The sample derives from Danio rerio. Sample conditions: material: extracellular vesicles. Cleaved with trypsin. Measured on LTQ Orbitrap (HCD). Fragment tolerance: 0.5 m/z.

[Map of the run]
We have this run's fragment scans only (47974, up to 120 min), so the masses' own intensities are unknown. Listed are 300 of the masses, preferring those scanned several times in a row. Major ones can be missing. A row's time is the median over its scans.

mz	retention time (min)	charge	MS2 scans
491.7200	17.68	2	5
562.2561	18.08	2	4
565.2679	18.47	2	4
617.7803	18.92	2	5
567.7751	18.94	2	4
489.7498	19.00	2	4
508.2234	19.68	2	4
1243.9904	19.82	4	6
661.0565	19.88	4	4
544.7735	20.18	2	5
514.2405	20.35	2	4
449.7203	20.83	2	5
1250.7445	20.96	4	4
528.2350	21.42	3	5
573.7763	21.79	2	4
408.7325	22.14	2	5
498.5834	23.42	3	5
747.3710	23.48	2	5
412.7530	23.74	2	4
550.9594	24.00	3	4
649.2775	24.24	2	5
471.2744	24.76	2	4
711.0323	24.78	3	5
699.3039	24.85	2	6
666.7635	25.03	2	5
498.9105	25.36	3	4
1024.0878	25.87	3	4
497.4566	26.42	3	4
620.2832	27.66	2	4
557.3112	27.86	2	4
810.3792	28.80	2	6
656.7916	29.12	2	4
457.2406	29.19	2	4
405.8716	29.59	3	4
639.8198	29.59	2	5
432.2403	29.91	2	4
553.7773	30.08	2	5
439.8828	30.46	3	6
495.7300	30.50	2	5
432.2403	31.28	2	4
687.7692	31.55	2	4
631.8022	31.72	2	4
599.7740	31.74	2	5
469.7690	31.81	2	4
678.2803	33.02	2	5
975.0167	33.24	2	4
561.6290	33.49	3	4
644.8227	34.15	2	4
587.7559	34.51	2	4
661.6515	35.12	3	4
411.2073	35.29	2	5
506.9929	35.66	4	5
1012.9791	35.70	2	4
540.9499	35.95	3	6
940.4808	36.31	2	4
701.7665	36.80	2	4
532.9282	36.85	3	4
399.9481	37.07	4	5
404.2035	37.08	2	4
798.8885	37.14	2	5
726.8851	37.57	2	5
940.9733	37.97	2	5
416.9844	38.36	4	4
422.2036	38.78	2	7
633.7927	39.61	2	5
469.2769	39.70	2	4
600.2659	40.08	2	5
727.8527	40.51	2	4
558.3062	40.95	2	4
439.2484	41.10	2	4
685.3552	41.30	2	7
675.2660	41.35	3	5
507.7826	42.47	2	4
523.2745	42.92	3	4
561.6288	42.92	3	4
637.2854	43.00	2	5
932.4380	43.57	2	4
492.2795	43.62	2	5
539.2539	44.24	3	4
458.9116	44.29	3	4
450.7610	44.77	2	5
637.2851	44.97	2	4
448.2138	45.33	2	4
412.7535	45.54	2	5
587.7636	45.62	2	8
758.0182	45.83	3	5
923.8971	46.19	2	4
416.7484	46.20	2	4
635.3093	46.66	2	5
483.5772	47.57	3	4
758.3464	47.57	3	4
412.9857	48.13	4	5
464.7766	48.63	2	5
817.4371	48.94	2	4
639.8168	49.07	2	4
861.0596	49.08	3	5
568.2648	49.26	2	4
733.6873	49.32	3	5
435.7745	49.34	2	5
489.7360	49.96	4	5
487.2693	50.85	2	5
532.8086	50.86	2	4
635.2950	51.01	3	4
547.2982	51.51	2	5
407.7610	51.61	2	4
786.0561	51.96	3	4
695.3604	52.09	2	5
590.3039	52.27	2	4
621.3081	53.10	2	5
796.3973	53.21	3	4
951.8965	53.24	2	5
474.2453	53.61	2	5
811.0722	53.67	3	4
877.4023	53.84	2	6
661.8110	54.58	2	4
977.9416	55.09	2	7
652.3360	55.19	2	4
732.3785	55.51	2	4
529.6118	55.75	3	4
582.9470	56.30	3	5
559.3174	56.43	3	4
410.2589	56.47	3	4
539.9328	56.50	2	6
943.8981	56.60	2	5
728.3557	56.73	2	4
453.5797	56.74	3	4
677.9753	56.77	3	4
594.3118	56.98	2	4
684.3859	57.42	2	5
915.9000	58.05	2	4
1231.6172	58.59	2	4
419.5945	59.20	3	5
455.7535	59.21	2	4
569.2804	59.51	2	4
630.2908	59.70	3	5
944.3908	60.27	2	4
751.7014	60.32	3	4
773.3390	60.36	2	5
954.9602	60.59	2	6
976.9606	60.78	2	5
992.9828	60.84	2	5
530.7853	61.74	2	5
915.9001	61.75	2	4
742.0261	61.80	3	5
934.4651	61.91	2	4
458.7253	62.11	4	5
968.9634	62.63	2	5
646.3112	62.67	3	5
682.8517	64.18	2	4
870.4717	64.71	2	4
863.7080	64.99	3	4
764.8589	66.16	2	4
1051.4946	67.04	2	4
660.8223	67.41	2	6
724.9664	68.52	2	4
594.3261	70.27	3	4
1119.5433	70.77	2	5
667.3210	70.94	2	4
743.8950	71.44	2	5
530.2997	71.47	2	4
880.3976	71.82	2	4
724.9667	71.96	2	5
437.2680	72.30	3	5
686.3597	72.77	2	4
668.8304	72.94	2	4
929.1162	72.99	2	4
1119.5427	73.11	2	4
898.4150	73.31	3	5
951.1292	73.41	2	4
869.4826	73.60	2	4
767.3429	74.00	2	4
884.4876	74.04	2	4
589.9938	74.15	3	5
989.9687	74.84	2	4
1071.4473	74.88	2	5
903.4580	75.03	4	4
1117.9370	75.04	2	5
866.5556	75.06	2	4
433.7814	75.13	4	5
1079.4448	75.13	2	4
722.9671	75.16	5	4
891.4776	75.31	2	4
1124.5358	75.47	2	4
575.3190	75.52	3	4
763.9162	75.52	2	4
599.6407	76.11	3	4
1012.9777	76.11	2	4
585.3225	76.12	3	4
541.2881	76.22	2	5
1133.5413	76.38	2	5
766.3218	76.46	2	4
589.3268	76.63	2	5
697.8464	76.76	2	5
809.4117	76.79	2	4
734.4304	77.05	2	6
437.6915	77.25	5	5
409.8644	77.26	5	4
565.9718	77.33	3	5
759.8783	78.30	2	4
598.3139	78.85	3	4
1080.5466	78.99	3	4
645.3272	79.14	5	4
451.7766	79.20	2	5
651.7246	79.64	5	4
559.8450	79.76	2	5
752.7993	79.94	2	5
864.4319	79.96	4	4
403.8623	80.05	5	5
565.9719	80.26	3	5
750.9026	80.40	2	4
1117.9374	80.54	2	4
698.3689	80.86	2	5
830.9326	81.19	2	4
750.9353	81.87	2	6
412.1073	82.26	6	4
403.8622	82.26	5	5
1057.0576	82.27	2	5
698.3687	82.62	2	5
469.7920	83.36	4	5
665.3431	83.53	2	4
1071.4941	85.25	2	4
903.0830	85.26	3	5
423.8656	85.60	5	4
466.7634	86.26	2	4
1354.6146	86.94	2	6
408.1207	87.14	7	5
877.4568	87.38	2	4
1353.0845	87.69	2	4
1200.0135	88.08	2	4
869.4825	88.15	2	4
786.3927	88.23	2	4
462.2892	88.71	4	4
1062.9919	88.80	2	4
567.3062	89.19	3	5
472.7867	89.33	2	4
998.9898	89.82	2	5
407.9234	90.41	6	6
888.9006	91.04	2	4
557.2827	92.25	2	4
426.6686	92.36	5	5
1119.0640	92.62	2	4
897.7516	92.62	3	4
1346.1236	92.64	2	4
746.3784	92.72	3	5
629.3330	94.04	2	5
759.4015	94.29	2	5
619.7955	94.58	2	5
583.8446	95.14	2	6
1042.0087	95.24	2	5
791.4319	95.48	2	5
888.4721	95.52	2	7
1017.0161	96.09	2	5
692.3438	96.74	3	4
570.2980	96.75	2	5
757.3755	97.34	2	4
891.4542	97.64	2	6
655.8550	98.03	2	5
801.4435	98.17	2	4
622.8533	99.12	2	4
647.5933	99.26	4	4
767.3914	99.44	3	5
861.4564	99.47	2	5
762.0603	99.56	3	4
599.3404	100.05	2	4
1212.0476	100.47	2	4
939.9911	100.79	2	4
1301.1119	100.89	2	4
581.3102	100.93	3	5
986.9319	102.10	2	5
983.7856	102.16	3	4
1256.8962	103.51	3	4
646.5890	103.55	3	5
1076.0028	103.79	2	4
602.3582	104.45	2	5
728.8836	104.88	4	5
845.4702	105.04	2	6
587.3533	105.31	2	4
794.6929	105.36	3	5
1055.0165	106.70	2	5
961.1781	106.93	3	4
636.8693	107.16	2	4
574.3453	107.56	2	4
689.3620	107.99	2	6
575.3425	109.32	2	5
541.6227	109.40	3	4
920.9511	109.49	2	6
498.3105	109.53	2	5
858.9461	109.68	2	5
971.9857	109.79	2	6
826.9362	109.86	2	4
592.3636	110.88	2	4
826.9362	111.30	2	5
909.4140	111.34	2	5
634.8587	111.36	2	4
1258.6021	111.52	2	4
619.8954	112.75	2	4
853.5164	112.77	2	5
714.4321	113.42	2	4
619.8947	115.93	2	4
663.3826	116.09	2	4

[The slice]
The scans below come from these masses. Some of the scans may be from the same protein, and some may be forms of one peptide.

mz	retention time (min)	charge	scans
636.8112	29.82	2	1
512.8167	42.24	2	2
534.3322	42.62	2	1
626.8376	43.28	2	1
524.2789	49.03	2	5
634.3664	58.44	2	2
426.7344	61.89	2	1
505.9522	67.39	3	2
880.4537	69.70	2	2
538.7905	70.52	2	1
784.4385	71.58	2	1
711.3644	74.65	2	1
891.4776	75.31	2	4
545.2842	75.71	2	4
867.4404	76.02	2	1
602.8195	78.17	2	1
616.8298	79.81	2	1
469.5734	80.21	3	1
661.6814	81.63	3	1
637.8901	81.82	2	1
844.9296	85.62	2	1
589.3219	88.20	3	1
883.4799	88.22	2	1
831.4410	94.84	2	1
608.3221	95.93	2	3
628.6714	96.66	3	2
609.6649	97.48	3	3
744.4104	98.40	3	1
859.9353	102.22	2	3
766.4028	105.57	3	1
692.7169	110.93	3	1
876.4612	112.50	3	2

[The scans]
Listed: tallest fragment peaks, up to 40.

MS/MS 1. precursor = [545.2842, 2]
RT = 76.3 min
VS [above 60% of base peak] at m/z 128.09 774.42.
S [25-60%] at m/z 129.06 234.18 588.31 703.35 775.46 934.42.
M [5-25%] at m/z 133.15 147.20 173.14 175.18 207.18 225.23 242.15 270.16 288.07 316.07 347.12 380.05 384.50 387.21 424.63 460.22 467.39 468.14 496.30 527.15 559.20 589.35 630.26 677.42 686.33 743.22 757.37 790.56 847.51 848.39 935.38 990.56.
Annotation:
147.20: y1 +K
234.18: y2 +S
347.12: y3 +L
460.22: y4 +L
588.31: y6 +GA
703.35: y7 +D
774.42: y8 +A
934.42: y9 +C(cam)
316.07: b2 +(ac)-IC(cam)
387.21: b3 +A
559.20: b5 +DG
630.26: b6 +A
743.22: b7 +L
686.33: y7-NH3
757.37: y8-NH3
128.09: a1
288.07: a2
589.35: y6 isotope
775.46: y8 isotope
935.38: y9 isotope
Candidate peptides:
1. (ac)-IC(cam)ADGALLSK | fairly confident, 90%
Protein: Vitellogenin 1 (vtg1, Q1LWN2)

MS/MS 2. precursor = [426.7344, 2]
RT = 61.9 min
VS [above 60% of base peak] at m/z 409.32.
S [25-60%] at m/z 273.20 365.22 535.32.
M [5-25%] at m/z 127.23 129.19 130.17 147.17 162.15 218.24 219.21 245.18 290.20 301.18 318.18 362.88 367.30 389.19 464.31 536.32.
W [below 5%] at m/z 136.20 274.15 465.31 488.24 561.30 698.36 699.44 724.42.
Annotation:
147.17: y1 +K
218.24: y2 +A
365.22: y3 +F
464.31: y4 +V
535.32: y5 +A
698.36: y6 +Y
318.18: b2 +(+26)-QY
389.19: b3 +A
488.24: b4 +V
129.19: y1-H2O
301.18: b2-NH3
127.23: a1
290.20: a2
136.20: Y immonium
465.31: y4 isotope
536.32: y5 isotope
699.44: y6 isotope
Candidate peptides:
1. (+26)-QYAVFAK | fairly confident, 90%
Protein: Vitellogenin 1 (vtg1, Q1LWN2)

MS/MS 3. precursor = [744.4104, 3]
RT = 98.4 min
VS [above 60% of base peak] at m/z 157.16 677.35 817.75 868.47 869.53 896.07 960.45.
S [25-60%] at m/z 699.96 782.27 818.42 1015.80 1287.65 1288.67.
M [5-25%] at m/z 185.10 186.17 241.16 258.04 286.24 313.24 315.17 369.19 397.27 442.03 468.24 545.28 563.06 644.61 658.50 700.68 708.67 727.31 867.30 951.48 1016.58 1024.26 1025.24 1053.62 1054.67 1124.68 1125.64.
Annotation:
545.28: y5
658.50: y6 +L
868.47: y8 +PL
1053.62: y9 +K(cam)
1124.68: y10 +A
563.06: y10++
1287.65: y11 +Y
644.61: y11++
708.67: y12++ +Q
782.27: y13++ +F
817.75: y14++ +A
867.30: y15++ +V
960.45: y17++ +EG
1024.26: y18++ +Q
185.10: b2 +AL
313.24: b3 +Q
157.16: a2 or y1-H2O
951.48: y17-NH3++ or y17-H2O++
1125.64: y10 isotope
Candidate peptides:
1. ALQEGVAFQYAK(cam)PLLAAEVR | fairly confident, 90%
Protein: Vitellogenin 1 (vtg1, Q1LWN2)

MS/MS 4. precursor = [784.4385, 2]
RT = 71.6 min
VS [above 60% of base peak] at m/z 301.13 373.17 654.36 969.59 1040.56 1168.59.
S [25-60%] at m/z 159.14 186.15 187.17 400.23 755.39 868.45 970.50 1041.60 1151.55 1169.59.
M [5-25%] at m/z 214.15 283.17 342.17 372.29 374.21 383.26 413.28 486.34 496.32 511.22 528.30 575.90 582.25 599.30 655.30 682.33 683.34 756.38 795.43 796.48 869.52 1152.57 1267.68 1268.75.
Annotation:
373.17: y3 +PEK
486.34: y4 +L
654.36: y6 +PA
755.39: y7 +T
868.45: y8 +I
969.59: y9 +T
1040.56: y10 +A
1168.59: y11 +Q
1267.68: y12 +V
187.17: b2 +SV
301.13: b3 +N
400.23: b4 +V
528.30: b5 +Q
599.30: b6 +A
575.90: y11-H2O++
283.17: b3-H2O
383.26: b4-NH3
511.22: b5-NH3
582.25: b6-NH3
682.33: b7-H2O
795.43: b8-H2O
796.48: b8-NH3
159.14: a2
372.29: a4
374.21: y3 isotope
655.30: y6 isotope
756.38: y7 isotope
869.52: y8 isotope
970.50: y9 isotope
1041.60: y10 isotope
1169.59: y11 isotope
1268.75: y12 isotope
Candidate peptides:
1. SVNVQATITPALPEK | confident, 99%
Protein: Vitellogenin 1 (vtg1, Q1LWN2)

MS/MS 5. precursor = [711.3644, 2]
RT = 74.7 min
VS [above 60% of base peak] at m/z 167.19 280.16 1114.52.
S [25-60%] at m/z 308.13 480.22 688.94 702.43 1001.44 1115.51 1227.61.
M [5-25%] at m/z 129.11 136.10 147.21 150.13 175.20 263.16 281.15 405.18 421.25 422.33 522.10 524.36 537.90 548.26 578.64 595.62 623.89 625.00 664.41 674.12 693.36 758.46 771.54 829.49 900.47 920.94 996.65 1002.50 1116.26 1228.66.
Annotation:
175.20: y1 +R
480.22: y4 +TGF
758.46: y6 +YD
829.49: y7 +A
900.47: y8 +A
1001.44: y9 +T
1114.52: y10 +L
1227.61: y11 +I
308.13: b2 +H(cam)I
421.25: b3 +L
664.41: b6 +TAA
405.18: b7-H2O++
167.19: a1
280.16: a2
522.10: b4 or b9++
702.43: precursor-H2O++
136.10: Y immonium
1002.50: y9 isotope
1115.51: y10 isotope
1228.66: y11 isotope
Candidate peptides:
1. H(cam)ILTAAYDTGFR | tentative, 55%
2. (cam)-HILTAAYDTGFR | doubtful, 35%
Protein: Vitellogenin 1 (vtg1, Q1LWN2)

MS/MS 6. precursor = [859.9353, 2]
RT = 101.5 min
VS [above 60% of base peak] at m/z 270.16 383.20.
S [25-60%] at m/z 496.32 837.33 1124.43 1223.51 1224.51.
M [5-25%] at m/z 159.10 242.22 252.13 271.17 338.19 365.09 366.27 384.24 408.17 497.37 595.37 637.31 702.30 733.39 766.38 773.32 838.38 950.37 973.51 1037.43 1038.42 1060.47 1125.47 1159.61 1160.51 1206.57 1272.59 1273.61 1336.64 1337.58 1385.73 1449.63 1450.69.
Annotation:
408.17: y3 +NM(ox)K
637.31: y5 +ND
766.38: y6 +E
837.33: y7 +A
950.37: y8 +I
1037.43: y9 +S
1124.43: y10 +S
1223.51: y11 +V
1336.64: y12 +I
1449.63: y13 +L
270.16: b2 +(ac)-VQ
383.20: b3 +L
496.32: b4 +I
595.37: b5 +V
1206.57: y11-NH3
252.13: b2-H2O
365.09: b3-H2O
242.22: a2
384.24: b3 isotope
497.37: b4 isotope
838.38: y7 isotope
1038.42: y9 isotope
1125.47: y10 isotope
1224.51: y11 isotope
1337.58: y12 isotope
1450.69: y13 isotope
Candidate peptides:
1. (ac)-VQLIVSSIAENDNM(ox)K | fairly confident, 85%
2. none of these | doubtful, 15%
Protein: Vitellogenin 1 (vtg1, Q1LWN2)

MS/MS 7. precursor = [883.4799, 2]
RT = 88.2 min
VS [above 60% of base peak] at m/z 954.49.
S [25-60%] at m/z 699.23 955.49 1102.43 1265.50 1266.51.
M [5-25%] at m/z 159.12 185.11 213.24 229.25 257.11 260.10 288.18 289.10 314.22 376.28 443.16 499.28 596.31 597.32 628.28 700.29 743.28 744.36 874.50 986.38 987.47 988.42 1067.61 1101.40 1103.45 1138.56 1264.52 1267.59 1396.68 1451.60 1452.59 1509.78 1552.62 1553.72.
Annotation:
954.49: y9
1067.61: y10 +I
1138.56: y11 +A
1396.68: y13 +EE
1509.78: y14 +I
257.11: b2 +(ac)-TI
499.28: b4 +IE
628.28: b5 +E
699.23: b6 +A
229.25: a2
874.50: precursor-H2O++
700.29: b6 isotope
955.49: y9 isotope
Candidate peptides:
1. (ac)-TIIEEAIPMATGPKPR | doubtful, 35%
2. none of these | leaning, 65%
Protein: Vitellogenin 1 (vtg1, Q1LWN2), if the peptide is right

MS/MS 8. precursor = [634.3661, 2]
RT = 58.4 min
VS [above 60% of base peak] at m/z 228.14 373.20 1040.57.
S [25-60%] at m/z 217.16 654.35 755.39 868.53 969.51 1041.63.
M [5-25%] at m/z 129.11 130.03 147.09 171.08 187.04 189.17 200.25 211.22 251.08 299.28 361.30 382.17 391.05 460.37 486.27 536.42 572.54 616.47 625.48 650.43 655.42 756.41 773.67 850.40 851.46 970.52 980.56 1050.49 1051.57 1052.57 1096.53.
Relative to scan 4, the neutral mass is about 300.14 Da lighter. Recurring here: scan 4's y3, y4, y6, y7, y8, y9 and y10. Moved by the same mass: scan 4's b5 to 228.14 (b2 here), b6 to 299.28 (b3 here).
Annotation:
147.09: y1 +K
373.20: y3 +PE
486.27: y4 +L
654.35: y6 +PA
755.39: y7 +T
868.53: y8 +I
969.51: y9 +T
1040.57: y10 +A
228.14: b2 +VQ
299.28: b3 +A
129.11: y1-H2O
130.03: y1-NH3
851.46: y8-NH3
211.22: b2-NH3
382.17: b4-H2O
200.25: a2
625.48: precursor-H2O++
655.42: y6 isotope
756.41: y7 isotope
970.52: y9 isotope
1041.63: y10 isotope
Candidate peptides:
1. VQATITPALPEK | confident, 99%
Protein: Vitellogenin 1 (vtg1, Q1LWN2)

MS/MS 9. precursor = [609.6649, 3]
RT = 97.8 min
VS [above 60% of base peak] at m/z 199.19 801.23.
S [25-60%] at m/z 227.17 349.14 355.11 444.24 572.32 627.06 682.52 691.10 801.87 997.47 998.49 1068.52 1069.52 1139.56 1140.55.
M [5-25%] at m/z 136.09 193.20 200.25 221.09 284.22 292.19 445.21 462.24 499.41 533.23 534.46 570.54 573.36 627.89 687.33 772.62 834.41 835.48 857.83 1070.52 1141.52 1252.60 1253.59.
Annotation:
444.24: y4
572.32: y5 +K
687.33: y6 +D
834.41: y7 +F
997.47: y8 +Y
499.41: y8++
1068.52: y9 +A
1139.56: y10 +A
570.54: y10++
1252.60: y11 +L
627.06: y11++
691.10: y12++ +Q
772.62: y13++ +Y
801.23: y14++ +G
857.83: y15++ +L
227.17: b2 +LL
284.22: b3 +G
1140.55: b10
199.19: a2
534.46: y14+++ or y9++
136.09: Y immonium
445.21: y4 isotope
573.36: y5 isotope
1141.52: b10 isotope
Candidate peptides:
1. LLGYQLAAYFDKPTAR | confident, 99%
Protein: Vitellogenin 1 (vtg1, Q1LWN2)

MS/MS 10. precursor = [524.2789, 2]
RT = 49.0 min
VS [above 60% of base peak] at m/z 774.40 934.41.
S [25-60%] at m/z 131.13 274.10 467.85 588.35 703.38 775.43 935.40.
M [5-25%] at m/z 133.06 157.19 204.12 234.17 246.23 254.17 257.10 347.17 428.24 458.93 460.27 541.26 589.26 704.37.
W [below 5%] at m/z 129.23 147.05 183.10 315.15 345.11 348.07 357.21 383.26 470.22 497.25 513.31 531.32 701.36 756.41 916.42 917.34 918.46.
Against scan 1, this peptide measures about 42.01 Da lighter. Shared peaks include scan 1's y1, y2, y3, y4, y6, y7, y8 and y9. Moved by the same mass: that scan's b2 to 274.10, b3 to 345.11, b7 to 701.36.
Annotation:
147.05: y1 +K
234.17: y2 +S
347.17: y3 +L
460.27: y4 +L
531.32: y5 +A
588.35: y6 +G
703.38: y7 +D
774.40: y8 +A
934.41: y9 +C(cam)
467.85: y9++
274.10: b2 +IC(cam)
345.11: b3 +A
701.36: b7
513.31: y5-H2O
756.41: y8-H2O
916.42: y9-H2O
458.93: y9-H2O++
246.23: a2
257.10: b2-NH3 or y5-H2O++
589.26: y6 isotope
704.37: y7 isotope
775.43: y8 isotope
935.40: y9 isotope
Candidate peptides:
1. IC(cam)ADGALLSK | confident, 99%
Protein: Vitellogenin 1 (vtg1, Q1LWN2)

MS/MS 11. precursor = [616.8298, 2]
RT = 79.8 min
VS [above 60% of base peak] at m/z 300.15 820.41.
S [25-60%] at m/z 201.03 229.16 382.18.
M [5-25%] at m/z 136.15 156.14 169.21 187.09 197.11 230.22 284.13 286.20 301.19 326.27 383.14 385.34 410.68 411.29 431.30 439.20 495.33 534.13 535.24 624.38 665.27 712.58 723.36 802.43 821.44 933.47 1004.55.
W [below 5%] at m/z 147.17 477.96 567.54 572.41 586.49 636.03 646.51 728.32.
Annotation:
156.14: y1 +H
382.18: y3 +PE
495.33: y4 +L
624.38: y5 +E
723.36: y6 +V
820.41: y7 +P
410.68: y7++
933.47: y8 +L
1004.55: y9 +A
567.54: y10++ +E
229.16: b2 +VE
300.15: b3 +A
802.43: y7-H2O
201.03: a2
385.34: a4
383.14: y3 isotope
821.44: y7 isotope
Candidate peptides:
1. VEALPVELPEH | confident, 99%
Protein: Vitellogenin 1 (vtg1, Q1LWN2)

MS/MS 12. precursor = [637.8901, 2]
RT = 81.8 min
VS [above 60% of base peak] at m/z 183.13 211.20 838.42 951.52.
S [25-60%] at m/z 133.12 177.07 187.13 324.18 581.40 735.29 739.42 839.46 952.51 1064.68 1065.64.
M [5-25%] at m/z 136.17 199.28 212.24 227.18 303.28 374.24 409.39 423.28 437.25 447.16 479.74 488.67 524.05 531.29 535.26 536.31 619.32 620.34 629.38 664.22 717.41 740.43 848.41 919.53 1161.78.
Annotation:
303.28: y2 +K(fo)K
374.24: y3 +A
739.42: y6 +TTY
838.42: y7 +V
951.52: y8 +I
1064.68: y9 +I
1161.78: y10 +P
581.40: y10++
211.20: b2 +LP
324.18: b3 +I
437.25: b4 +I
620.34: y5-H2O
524.05: y9-H2O++
619.32: b6-H2O
183.13: a2
409.39: a4
136.17: Y immonium
740.43: y6 isotope
839.46: y7 isotope
952.51: y8 isotope
1065.64: y9 isotope
Candidate peptides:
1. LPIIVTTYAK(fo)K | leaning, 80%
2. LPIIVTTYAKK(fo) | doubtful, 10%
Protein: Vitellogenin 1 (vtg1, Q1LWN2)

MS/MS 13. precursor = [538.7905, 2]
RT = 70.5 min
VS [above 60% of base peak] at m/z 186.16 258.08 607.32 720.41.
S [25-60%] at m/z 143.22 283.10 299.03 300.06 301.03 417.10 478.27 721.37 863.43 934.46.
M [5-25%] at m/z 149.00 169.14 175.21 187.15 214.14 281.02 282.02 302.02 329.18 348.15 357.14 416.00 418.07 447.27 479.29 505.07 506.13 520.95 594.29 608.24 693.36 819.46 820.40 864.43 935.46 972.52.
Annotation:
175.21: y1 +R
478.27: y4 +FGV
607.32: y5 +E
720.41: y6 +I
819.46: y7 +V
934.46: y8 +D
143.22: b2 +AA
258.08: b3 +D
357.14: b4 +V
329.18: a4
479.29: y4 isotope
608.24: y5 isotope
721.37: y6 isotope
820.40: y7 isotope
935.46: y8 isotope
Candidate peptides:
1. AADVIEFGVR | confident, 99%
Protein: Vitellogenin 1 (vtg1, Q1LWN2)

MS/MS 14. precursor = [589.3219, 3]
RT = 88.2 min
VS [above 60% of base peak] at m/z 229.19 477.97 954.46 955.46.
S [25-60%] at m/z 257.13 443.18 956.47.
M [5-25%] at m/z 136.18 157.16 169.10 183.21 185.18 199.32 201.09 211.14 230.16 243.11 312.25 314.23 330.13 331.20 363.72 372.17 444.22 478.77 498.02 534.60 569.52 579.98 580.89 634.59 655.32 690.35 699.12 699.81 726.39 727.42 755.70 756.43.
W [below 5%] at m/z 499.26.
Annotation:
655.32: y6
726.39: y7 +A
363.72: y7++
954.46: y9 +PM
477.97: y9++
534.60: y10++ +I
634.59: y12++ +EA
755.70: y14++ +IE
257.13: b2 +(ac)-TI
157.16: y1-H2O
229.19: a2
690.35: y13-NH3++ or y13-H2O++
699.12: y13++ or b6
727.42: y7 isotope
Candidate peptides:
1. (ac)-TIIEEAIPMATGPKPR | leaning, 80%
2. none of these | doubtful, 20%
Protein: Vitellogenin 1 (vtg1, Q1LWN2), if the peptide is right

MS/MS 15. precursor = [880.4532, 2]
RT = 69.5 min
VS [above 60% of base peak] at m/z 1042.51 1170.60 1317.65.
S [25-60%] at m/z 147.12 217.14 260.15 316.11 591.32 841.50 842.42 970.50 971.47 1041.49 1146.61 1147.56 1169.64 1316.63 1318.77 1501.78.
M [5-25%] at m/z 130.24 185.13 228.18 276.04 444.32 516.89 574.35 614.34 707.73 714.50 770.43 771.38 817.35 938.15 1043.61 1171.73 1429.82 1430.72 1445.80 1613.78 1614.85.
Annotation:
147.12: y1 +Q
260.15: y2 +L
614.34: y6
770.43: y7 +R
841.50: y8 +A
970.50: y9 +E
1041.49: y10 +A
1169.64: y11 +Q
1316.63: y12 +F
217.14: b2 +TD
316.11: b3 +V
444.32: b4 +Q
591.32: b5 +F
1146.61: b10
1429.82: b13 +PSV
1613.78: b15 +AL
574.35: b5-NH3
771.38: y7 isotope
1430.72: b13 isotope
Candidate peptides:
1. TDVQFQAEARPSVALQ | confident, 99%
Protein: Vitellogenin 1 (vtg1, Q1LWN2)

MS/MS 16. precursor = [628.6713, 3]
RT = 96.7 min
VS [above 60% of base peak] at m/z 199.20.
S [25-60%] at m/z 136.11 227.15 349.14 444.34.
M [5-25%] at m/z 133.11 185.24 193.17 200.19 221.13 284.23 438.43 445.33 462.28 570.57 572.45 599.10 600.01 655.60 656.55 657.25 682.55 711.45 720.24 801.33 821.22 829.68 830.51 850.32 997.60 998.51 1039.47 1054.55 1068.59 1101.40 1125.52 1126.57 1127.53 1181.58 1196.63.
Relative to scan 9, this peptide measures about 57.02 Da heavier. Shared peaks include scan 9's b2, b3, y4 and y5. Moved by the same mass, divided by the ion's charge: scan 9's y8 to 1054.55, y9 to 1125.52, y10 to 1196.63, y10++ to 599.10, y11++ to 655.60.
Annotation:
444.34: y4
572.45: y5 +K
1054.55: y8 +YFD(cam)
1125.52: y9 +A
1196.63: y10 +A
599.10: y10++
655.60: y11++ +L
801.33: y13++ +YQ
829.68: y14++ +G
227.15: b2 +LL
284.23: b3 +G
830.51: b8
657.25: b11++ +YFD(cam)
199.20: a2
136.11: Y immonium
445.33: y4 isotope
Candidate peptides:
1. LLGYQLAAYFD(cam)KPTAR | tentative, 60%
2. LLGYQLAAYFDK(cam)PTAR | doubtful, 10%
3. none of these | doubtful, 30%
Protein: Vitellogenin 1 (vtg1, Q1LWN2), if the peptide is right

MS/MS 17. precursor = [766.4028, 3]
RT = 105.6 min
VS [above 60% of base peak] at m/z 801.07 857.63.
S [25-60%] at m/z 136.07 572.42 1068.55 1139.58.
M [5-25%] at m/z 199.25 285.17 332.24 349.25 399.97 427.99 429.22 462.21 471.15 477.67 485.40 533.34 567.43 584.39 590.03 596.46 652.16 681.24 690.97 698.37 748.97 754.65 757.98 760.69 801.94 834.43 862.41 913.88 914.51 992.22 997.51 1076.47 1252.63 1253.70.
Compared with scan 9, the neutral mass is about 470.21 Da heavier. Shared peaks include that scan's y7, y8, y9, y10, y11, y12++, y14++ and y15++.
Annotation:
572.42: y5
834.43: y7 +FD
997.51: y8 +Y
1068.55: y9 +A
1139.58: y10 +A
1252.63: y11 +L
690.97: y12++ +Q
801.07: y14++ +GY
857.63: y15++ +L
913.88: y16++ +L
992.22: y17++ +K(fo)
471.15: b4
584.39: b5 +L
349.25: b6++ +L
760.69: precursor-H2O+++
136.07: Y immonium
1253.70: y11 isotope
Candidate peptides:
1. ADQK(fo)LLGYQLAAYFDKPTAR | leaning, 80%
2. (fo)-ADQKLLGYQLAAYFDKPTAR | doubtful, 10%
Protein: Vitellogenin 1 (vtg1, Q1LWN2)

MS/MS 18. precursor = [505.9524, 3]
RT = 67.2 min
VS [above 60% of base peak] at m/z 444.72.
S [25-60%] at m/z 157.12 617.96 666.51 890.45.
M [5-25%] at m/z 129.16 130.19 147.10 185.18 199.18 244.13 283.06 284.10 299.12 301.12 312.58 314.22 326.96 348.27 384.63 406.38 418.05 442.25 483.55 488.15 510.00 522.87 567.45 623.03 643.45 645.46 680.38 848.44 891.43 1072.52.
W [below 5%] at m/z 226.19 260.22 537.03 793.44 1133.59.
Annotation:
147.10: y1 +K
260.22: y2 +L
680.38: y6
793.44: y7 +L
890.45: y8 +P
510.00: y9++ +K
1133.59: y10 +D
567.45: y10++
617.96: y11++ +T
666.51: y12++ +P
444.72: y12+++
185.18: b2 +AL
129.16: y1-H2O
157.12: a2
406.38: y3-NH3 or y11-H2O+++
891.43: y8 isotope
Candidate peptides:
1. ALPTDKPLAS(fo)AYLK | fairly confident, 85%
2. none of these | doubtful, 15%
Protein: Vitellogenin 1 (vtg1, Q1LWN2)

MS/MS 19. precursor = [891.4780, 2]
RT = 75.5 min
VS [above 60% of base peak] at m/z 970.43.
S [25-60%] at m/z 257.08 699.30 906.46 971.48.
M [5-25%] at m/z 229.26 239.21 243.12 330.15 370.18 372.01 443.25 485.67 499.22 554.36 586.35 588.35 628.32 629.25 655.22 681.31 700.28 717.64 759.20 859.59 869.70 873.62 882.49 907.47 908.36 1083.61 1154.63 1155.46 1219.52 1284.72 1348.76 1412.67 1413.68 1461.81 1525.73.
Annotation:
554.36: y5
655.22: y6 +T
970.43: y9 +PM(ox)A
485.67: y9++
1083.61: y10 +I
1154.63: y11 +A
1412.67: y13 +EE
1525.73: y14 +I
257.08: b2 +(ac)-TI
370.18: b3 +I
499.22: b4 +E
628.32: b5 +E
699.30: b6 +A
239.21: b2-H2O
681.31: b6-H2O
882.49: precursor-H2O++
629.25: b5 isotope
700.28: b6 isotope
971.48: y9 isotope
1155.46: y11 isotope
1413.68: y13 isotope
Candidate peptides:
1. (ac)-TIIEEAIPM(ox)ATGPKPR | fairly confident, 85%
2. none of these | doubtful, 15%
Protein: Vitellogenin 1 (vtg1, Q1LWN2)

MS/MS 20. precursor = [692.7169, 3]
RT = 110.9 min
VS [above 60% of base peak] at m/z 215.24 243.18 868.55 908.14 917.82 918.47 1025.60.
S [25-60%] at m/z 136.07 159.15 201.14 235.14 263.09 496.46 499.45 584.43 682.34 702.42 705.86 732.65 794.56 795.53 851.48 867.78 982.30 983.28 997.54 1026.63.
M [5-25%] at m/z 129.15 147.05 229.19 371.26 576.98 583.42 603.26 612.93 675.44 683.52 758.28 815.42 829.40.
Annotation:
147.05: y1 +K
583.42: y5
682.34: y6 +V
795.53: y7 +I
702.42: y12++
867.78: y14++ +EW(ox)
917.82: y15++ +V
982.30: y16++ +E
243.18: b2 +LE
129.15: y1-H2O
201.14: y2-NH3
215.24: a2
136.07: Y immonium
Candidate peptides:
1. LEVEW(ox)ERLPIIVTTYAK | leaning, 70%
2. none of these | doubtful, 30%
Protein: Vitellogenin 1 (vtg1, Q1LWN2), if the peptide is right

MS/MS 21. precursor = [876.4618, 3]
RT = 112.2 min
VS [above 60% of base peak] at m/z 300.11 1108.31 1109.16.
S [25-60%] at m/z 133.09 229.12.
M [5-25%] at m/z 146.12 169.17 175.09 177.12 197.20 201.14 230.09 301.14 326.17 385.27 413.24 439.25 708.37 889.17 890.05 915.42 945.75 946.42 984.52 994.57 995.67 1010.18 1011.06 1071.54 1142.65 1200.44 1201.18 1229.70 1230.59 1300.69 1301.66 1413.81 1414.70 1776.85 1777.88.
Against scan 11, the neutral mass is about 1394.72 Da heavier. The peaks in common include that scan's b2 and b3. Moved by the same mass, divided by the ion's charge: that scan's y3 to 1776.85 (y16 here), y7++ to 1108.31 (y20++ here).
Annotation:
175.09: y1 +R
708.37: y6
984.52: y8 +FE
1071.54: y9 +S
1142.65: y10 +A
1229.70: y11 +S
1300.69: y12 +A
1413.81: y13 +I
1776.85: y16 +PEH
889.17: y16++
945.75: y17++ +L
1010.18: y18++ +E
1108.31: y20++ +PV
1200.44: y22++ +AL
229.12: b2 +VE
300.11: b3 +A
413.24: b4 +L
201.14: a2
385.27: a4
1230.59: y11 isotope
1301.66: y12 isotope
1414.70: y13 isotope
1777.88: y16 isotope
Candidate peptides:
1. VEALPVELPEHIASASFETYAVVR | confident, 99%
Protein: Vitellogenin 1 (vtg1, Q1LWN2)

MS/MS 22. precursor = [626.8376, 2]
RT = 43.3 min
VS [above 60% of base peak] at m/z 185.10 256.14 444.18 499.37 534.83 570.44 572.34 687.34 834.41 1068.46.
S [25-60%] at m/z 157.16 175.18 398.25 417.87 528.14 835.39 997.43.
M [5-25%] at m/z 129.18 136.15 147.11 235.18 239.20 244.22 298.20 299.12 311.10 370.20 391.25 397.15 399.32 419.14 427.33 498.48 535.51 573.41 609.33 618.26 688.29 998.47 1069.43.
Compared with scan 9, this peptide measures about 574.31 Da lighter. Shared peaks include scan 9's y4, y5, y6, y7, y8, y8++, y9 and y10++.
Annotation:
175.18: y1 +R
444.18: y4 +PTA
572.34: y5 +K
687.34: y6 +D
834.41: y7 +F
417.87: y7++
997.43: y8 +Y
499.37: y8++
1068.46: y9 +A
534.83: y9++
570.44: y10++ +A
185.10: b2 +LA
256.14: b3 +A
419.14: b4 +Y
391.25: a4
157.16: a2 or y1-H2O
136.15: Y immonium
573.41: y5 isotope
688.29: y6 isotope
835.39: y7 isotope
998.47: y8 isotope
1069.43: y9 isotope
Candidate peptides:
1. LAAYFDKPTAR | confident, 99%
Protein: Vitellogenin 1 (vtg1, Q1LWN2)

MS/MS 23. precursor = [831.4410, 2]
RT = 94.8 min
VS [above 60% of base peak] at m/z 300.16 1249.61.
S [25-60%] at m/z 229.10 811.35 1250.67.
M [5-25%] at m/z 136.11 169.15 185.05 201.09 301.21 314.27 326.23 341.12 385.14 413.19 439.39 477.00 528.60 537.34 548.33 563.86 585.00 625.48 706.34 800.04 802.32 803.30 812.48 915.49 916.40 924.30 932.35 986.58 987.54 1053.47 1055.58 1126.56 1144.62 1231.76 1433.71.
Relative to scan 11, this peptide measures about 429.22 Da heavier. Shared peaks include that scan's b2 and b3. Shifted by that mass, divided by the ion's charge: that scan's y3 to 811.35 (y8 here), y4 to 924.30 (y9 here), y5 to 1053.47 (y10 here), y7 to 1249.61 (y12 here), y7++ to 625.48 (y12++ here).
Annotation:
811.35: y8
924.30: y9 +L
1053.47: y10 +E
1249.61: y12 +PV
625.48: y12++
1433.71: y14 +AL
229.10: b2 +VE
300.16: b3 +A
413.19: b4 +L
201.09: a2
385.14: a4
812.48: y8 isotope
1250.67: y12 isotope
Candidate peptides:
1. VEALPVELPEHIASAS | fairly confident, 90%
Protein: Vitellogenin 1 (vtg1, Q1LWN2)

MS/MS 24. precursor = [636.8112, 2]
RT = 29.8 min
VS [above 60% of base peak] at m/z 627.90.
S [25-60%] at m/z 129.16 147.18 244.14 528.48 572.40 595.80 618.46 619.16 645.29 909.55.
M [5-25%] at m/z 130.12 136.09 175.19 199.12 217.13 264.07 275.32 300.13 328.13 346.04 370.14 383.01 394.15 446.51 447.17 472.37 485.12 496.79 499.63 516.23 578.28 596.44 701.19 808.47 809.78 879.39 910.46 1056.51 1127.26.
Annotation:
147.18: y1 +K
275.32: y2 +K
516.23: y4 +QL
645.29: y5 +E
808.47: y6 +Y
909.55: y7 +T
1056.51: y8 +M(ox)
572.40: y9++ +S
217.13: b2 +ES
129.16: y1-H2O
370.14: y3-H2O
199.12: b2-H2O
346.04: b3-H2O
447.17: b4-H2O
627.90: precursor-H2O++
136.09: Y immonium
910.46: y7 isotope
Candidate peptides:
1. ESM(ox)TYEQLKK | confident, 99%
Protein: Vitellogenin 1 (vtg1, Q1LWN2)

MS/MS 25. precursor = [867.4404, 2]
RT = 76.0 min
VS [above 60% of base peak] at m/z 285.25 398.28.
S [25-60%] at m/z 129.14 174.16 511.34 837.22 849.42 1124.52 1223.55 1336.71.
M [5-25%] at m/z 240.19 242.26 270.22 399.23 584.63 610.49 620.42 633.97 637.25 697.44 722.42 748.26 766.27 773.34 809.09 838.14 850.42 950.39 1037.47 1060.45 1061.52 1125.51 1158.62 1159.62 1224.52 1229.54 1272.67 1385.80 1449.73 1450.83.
Compared with scan 6, the neutral mass is about 15.01 Da heavier. The peaks in common include scan 6's y6, y7, y8, y9, y10, y11, y12 and y13. Shifted by that mass: that scan's b2 to 285.25, b3 to 398.28, b4 to 511.34, b5 to 610.49.
Annotation:
637.25: y5
766.27: y6 +E
837.22: y7 +A
950.39: y8 +I
1037.47: y9 +S
1124.52: y10 +S
1223.55: y11 +V
1336.71: y12 +I
1449.73: y13 +L
285.25: b2 +(cam)-VQ
398.28: b3 +L
511.34: b4 +I
610.49: b5 +V
697.44: b6 +S
620.42: y5-NH3
748.26: y6-H2O
129.14: a1
399.23: b3 isotope
838.14: y7 isotope
1125.51: y10 isotope
1224.52: y11 isotope
1450.83: y13 isotope
Candidate peptides:
1. (cam)-VQLIVSSIAENDNM(ox)K | leaning, 75%
2. none of these | doubtful, 25%
Protein: Vitellogenin 1 (vtg1, Q1LWN2), if the peptide is right

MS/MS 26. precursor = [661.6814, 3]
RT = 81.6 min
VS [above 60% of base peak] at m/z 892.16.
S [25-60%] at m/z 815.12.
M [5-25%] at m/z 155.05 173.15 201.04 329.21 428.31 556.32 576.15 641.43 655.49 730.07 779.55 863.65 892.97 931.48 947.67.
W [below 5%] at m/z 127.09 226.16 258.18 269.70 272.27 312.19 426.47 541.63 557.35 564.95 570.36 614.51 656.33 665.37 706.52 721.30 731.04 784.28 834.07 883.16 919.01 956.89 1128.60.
Annotation:
272.27: y2 +PR
329.21: y3 +G
428.31: y4 +V
556.32: y5 +Q
655.49: y6 +V
784.28: y7 +E
931.48: y8 +F
730.07: y12++
779.55: y13++ +V
815.12: y14++ +A
863.65: y15++ +P
576.15: y15+++
892.16: y16++ +G
201.04: b2 +AE
258.18: b3 +G
312.19: y3-NH3
883.16: y16-H2O++
947.67: y17-H2O++
173.15: a2
557.35: y5 isotope
656.33: y6 isotope
Candidate peptides:
1. AEGPAVERLEFEVQVGPR | confident, 99%
Protein: Vitellogenin 1 (vtg1, Q1LWN2)

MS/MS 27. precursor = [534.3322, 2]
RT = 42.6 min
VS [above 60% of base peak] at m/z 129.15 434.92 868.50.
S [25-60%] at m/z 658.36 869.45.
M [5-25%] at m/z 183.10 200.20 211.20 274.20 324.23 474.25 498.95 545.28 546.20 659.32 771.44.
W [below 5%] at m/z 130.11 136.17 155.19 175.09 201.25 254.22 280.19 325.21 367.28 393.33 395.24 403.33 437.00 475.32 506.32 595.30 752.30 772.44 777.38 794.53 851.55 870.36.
Against scan 3, the neutral mass is about 1163.56 Da lighter. The peaks in common include scan 3's y5, y6 and y8.
Annotation:
175.09: y1 +R
274.20: y2 +V
474.25: y4 +AE
545.28: y5 +A
658.36: y6 +L
771.44: y7 +L
868.50: y8 +P
434.92: y8++
498.95: y9++ +K
200.20: b2 +AK
183.10: b2-NH3
280.19: b3-NH3
506.32: b5-NH3
475.32: y4 isotope
546.20: y5 isotope
659.32: y6 isotope
772.44: y7 isotope
869.45: y8 isotope
Candidate peptides:
1. AKPLLAAEVR | confident, 99%
Protein: Vitellogenin 1 (vtg1, Q1LWN2)

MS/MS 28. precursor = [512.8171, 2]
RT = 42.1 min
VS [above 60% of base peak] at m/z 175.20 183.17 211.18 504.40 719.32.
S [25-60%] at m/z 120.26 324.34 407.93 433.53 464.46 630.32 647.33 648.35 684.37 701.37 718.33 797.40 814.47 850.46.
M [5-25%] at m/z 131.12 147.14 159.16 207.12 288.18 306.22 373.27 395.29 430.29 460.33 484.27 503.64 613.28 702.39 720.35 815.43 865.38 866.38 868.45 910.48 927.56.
Annotation:
175.20: y1 +R
430.29: y3 +VR
630.32: y5 +AE
701.37: y6 +A
814.47: y7 +L
407.93: y7++
927.56: y8 +L
464.46: y8++
211.18: b2 +PL
324.34: b3 +L
395.29: b4 +A
850.46: b8
613.28: y5-NH3
910.48: y8-NH3
306.22: b3-H2O
183.17: a2
503.64: precursor-H2O++
702.39: y6 isotope
815.43: y7 isotope
Candidate peptides:
1. PLLAAEVRR | confident, 99%
Protein: Vitellogenin 1 (vtg1, Q1LWN2)

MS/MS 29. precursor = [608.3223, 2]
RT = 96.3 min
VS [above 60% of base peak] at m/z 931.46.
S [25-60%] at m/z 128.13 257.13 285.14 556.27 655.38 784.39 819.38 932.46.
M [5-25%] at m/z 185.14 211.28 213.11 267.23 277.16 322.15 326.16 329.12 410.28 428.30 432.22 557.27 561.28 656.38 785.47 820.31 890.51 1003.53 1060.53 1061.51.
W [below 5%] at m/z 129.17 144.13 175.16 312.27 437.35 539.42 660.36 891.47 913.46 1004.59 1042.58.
Compared with scan 26, this peptide measures about 767.39 Da lighter. Shared peaks include that scan's y3, y4, y5, y6, y7 and y8.
Annotation:
175.16: y1 +R
329.12: y3 +GP
428.30: y4 +V
556.27: y5 +Q
655.38: y6 +V
784.39: y7 +E
931.46: y8 +F
1060.53: y9 +E
285.14: b2 +(ac)-LE
432.22: b3 +F
561.28: b4 +E
660.36: b5 +V
312.27: y3-NH3
410.28: y4-H2O
539.42: y5-NH3
913.46: y8-H2O
1042.58: y9-H2O
267.23: b2-H2O
128.13: a1
257.13: a2
557.27: y5 isotope
656.38: y6 isotope
785.47: y7 isotope
932.46: y8 isotope
1061.51: y9 isotope
Candidate peptides:
1. (ac)-LEFEVQVGPR | fairly confident, 85%
2. none of these | doubtful, 15%
Protein: Vitellogenin 1 (vtg1, Q1LWN2)

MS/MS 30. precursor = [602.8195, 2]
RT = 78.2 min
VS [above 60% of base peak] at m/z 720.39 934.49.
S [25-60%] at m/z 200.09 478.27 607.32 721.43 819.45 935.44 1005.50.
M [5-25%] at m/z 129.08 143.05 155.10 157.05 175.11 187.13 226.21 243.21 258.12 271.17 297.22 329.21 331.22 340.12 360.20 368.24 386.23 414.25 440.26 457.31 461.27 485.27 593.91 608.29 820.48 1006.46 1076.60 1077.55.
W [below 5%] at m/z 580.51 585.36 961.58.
Relative to scan 13, this peptide measures about 128.06 Da heavier. Recurring here: that scan's y1, y4, y5, y6, y7 and y8. Moved by the same mass: scan 13's b2 to 271.17 (b4 here), b3 to 386.23 (b5 here), b4 to 485.27 (b6 here).
Annotation:
175.11: y1 +R
331.22: y3 +GV
478.27: y4 +F
607.32: y5 +E
720.39: y6 +I
819.45: y7 +V
934.49: y8 +D
1005.50: y9 +A
1076.60: y10 +A
129.08: b2 +GA
200.09: b3 +A
271.17: b4 +A
386.23: b5 +D
485.27: b6 +V
157.05: y1-H2O
461.27: y4-NH3
368.24: b5-H2O
243.21: a4
457.31: a6
593.91: precursor-H2O++
608.29: y5 isotope
721.43: y6 isotope
820.48: y7 isotope
935.44: y8 isotope
1006.46: y9 isotope
1077.55: y10 isotope
Candidate peptides:
1. GAAADVIEFGVR | confident, 99%
Protein: Vitellogenin 1 (vtg1, Q1LWN2)

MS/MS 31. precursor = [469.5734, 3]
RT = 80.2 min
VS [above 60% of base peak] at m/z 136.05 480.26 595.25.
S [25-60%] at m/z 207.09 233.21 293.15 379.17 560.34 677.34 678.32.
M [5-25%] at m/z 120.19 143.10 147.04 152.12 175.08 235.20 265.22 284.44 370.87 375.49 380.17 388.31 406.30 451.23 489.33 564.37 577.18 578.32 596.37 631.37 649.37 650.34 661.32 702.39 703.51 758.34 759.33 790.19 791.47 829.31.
Annotation:
175.08: y1 +R
379.17: y3 +GF
480.26: y4 +T
595.25: y5 +D
758.34: y6 +Y
829.31: y7 +A
293.15: b2 +(ac)-HI
147.04: b2++
578.32: b5 +LTA
649.37: b6 +A
388.31: b3-H2O
489.33: b4-H2O
560.34: b5-H2O
631.37: b6-H2O
152.12: a1
265.22: a2
406.30: b3 or y7-H2O++
120.19: F immonium
136.05: Y immonium
596.37: y5 isotope
650.34: b6 isotope
759.33: y6 isotope
Candidate peptides:
1. (ac)-HILTAAYDTGFR | leaning, 80%
2. none of these | doubtful, 20%
Protein: Vitellogenin 1 (vtg1, Q1LWN2), if the peptide is right

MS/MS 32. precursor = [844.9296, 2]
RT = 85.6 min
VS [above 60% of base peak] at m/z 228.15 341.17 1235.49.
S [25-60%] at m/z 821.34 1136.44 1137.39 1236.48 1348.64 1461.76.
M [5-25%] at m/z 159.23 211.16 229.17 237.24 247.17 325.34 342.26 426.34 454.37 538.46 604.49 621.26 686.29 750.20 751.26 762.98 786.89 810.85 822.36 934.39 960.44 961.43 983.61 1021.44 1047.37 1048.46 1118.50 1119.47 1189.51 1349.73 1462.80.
Annotation:
621.26: y5
750.20: y6 +E
821.34: y7 +A
934.39: y8 +I
1021.44: y9 +S
1136.44: y10 +S(fo)
1235.49: y11 +V
1348.64: y12 +I
1461.76: y13 +L
228.15: b2 +VQ
341.17: b3 +L
454.37: b4 +I
1118.50: y10-H2O
211.16: b2-NH3
426.34: a4
751.26: y6 isotope
822.36: y7 isotope
1137.39: y10 isotope
1236.48: y11 isotope
1349.73: y12 isotope
1462.80: y13 isotope
Candidate peptides:
1. VQLIVS(fo)SIAENDNMK | leaning, 80%
2. VQLIVSS(fo)IAENDNMK | doubtful, 10%
Protein: Vitellogenin 1 (vtg1, Q1LWN2)

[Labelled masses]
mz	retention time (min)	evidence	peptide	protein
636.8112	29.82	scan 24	ESM(ox)TYEQLKK	vtg1
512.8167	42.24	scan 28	PLLAAEVRR	vtg1
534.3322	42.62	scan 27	AKPLLAAEVR	vtg1
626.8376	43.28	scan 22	LAAYFDKPTAR	vtg1
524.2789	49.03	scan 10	IC(cam)ADGALLSK	vtg1
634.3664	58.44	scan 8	VQATITPALPEK	vtg1
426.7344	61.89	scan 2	(+26)-QYAVFAK	vtg1
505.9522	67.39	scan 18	ALPTDKPLAS(fo)AYLK	vtg1
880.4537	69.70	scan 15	TDVQFQAEARPSVALQ	vtg1
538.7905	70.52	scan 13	AADVIEFGVR	vtg1
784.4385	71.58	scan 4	SVNVQATITPALPEK	vtg1
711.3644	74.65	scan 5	H(cam)ILTAAYDTGFR (site uncertain)	vtg1
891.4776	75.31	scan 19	(ac)-TIIEEAIPM(ox)ATGPKPR	vtg1
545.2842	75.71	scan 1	(ac)-IC(cam)ADGALLSK	vtg1
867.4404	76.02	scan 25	(cam)-VQLIVSSIAENDNM(ox)K (uncertain)	vtg1, if the peptide is right
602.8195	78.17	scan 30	GAAADVIEFGVR	vtg1
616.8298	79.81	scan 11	VEALPVELPEH	vtg1
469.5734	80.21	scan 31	(ac)-HILTAAYDTGFR (uncertain)	vtg1, if the peptide is right
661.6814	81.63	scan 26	AEGPAVERLEFEVQVGPR	vtg1
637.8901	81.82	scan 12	LPIIVTTYAK(fo)K (site uncertain)	vtg1
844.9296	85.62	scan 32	VQLIVS(fo)SIAENDNMK (site uncertain)	vtg1
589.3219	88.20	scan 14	(ac)-TIIEEAIPMATGPKPR (uncertain)	vtg1, if the peptide is right
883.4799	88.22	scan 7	(ac)-TIIEEAIPMATGPKPR (only a guess)	vtg1, if the peptide is right
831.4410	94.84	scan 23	VEALPVELPEHIASAS	vtg1
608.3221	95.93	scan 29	(ac)-LEFEVQVGPR	vtg1
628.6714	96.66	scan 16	LLGYQLAAYFD(cam)KPTAR (uncertain)	vtg1, if the peptide is right
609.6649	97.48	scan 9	LLGYQLAAYFDKPTAR	vtg1
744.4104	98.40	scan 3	ALQEGVAFQYAK(cam)PLLAAEVR	vtg1
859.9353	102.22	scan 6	(ac)-VQLIVSSIAENDNM(ox)K	vtg1
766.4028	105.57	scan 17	ADQK(fo)LLGYQLAAYFDKPTAR (site uncertain)	vtg1
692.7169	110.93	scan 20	LEVEW(ox)ERLPIIVTTYAK (uncertain)	vtg1, if the peptide is right
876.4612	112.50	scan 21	VEALPVELPEHIASASFETYAVVR	vtg1

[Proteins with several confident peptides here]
- Scans 1, 2, 3, 4, 5, 6, 8, 9, 10, 11, 12, 13, 15, 17, 18, 19, 21, 22, 23, 24, 26, 27, 28, 29, 30 and 32: 24 peptides of Vitellogenin 1 (vtg1, Q1LWN2). These scans cover residues 672-683, 719-732, 746-761, 770-790, 813-827, 829-854, 897-920, 1014-1031, 1179-1223, 1238-1244, 1265-1275 and 1279-1290 of its 1362 residues. Scans 7, 14, 16, 20, 25 and 31 may belong here too.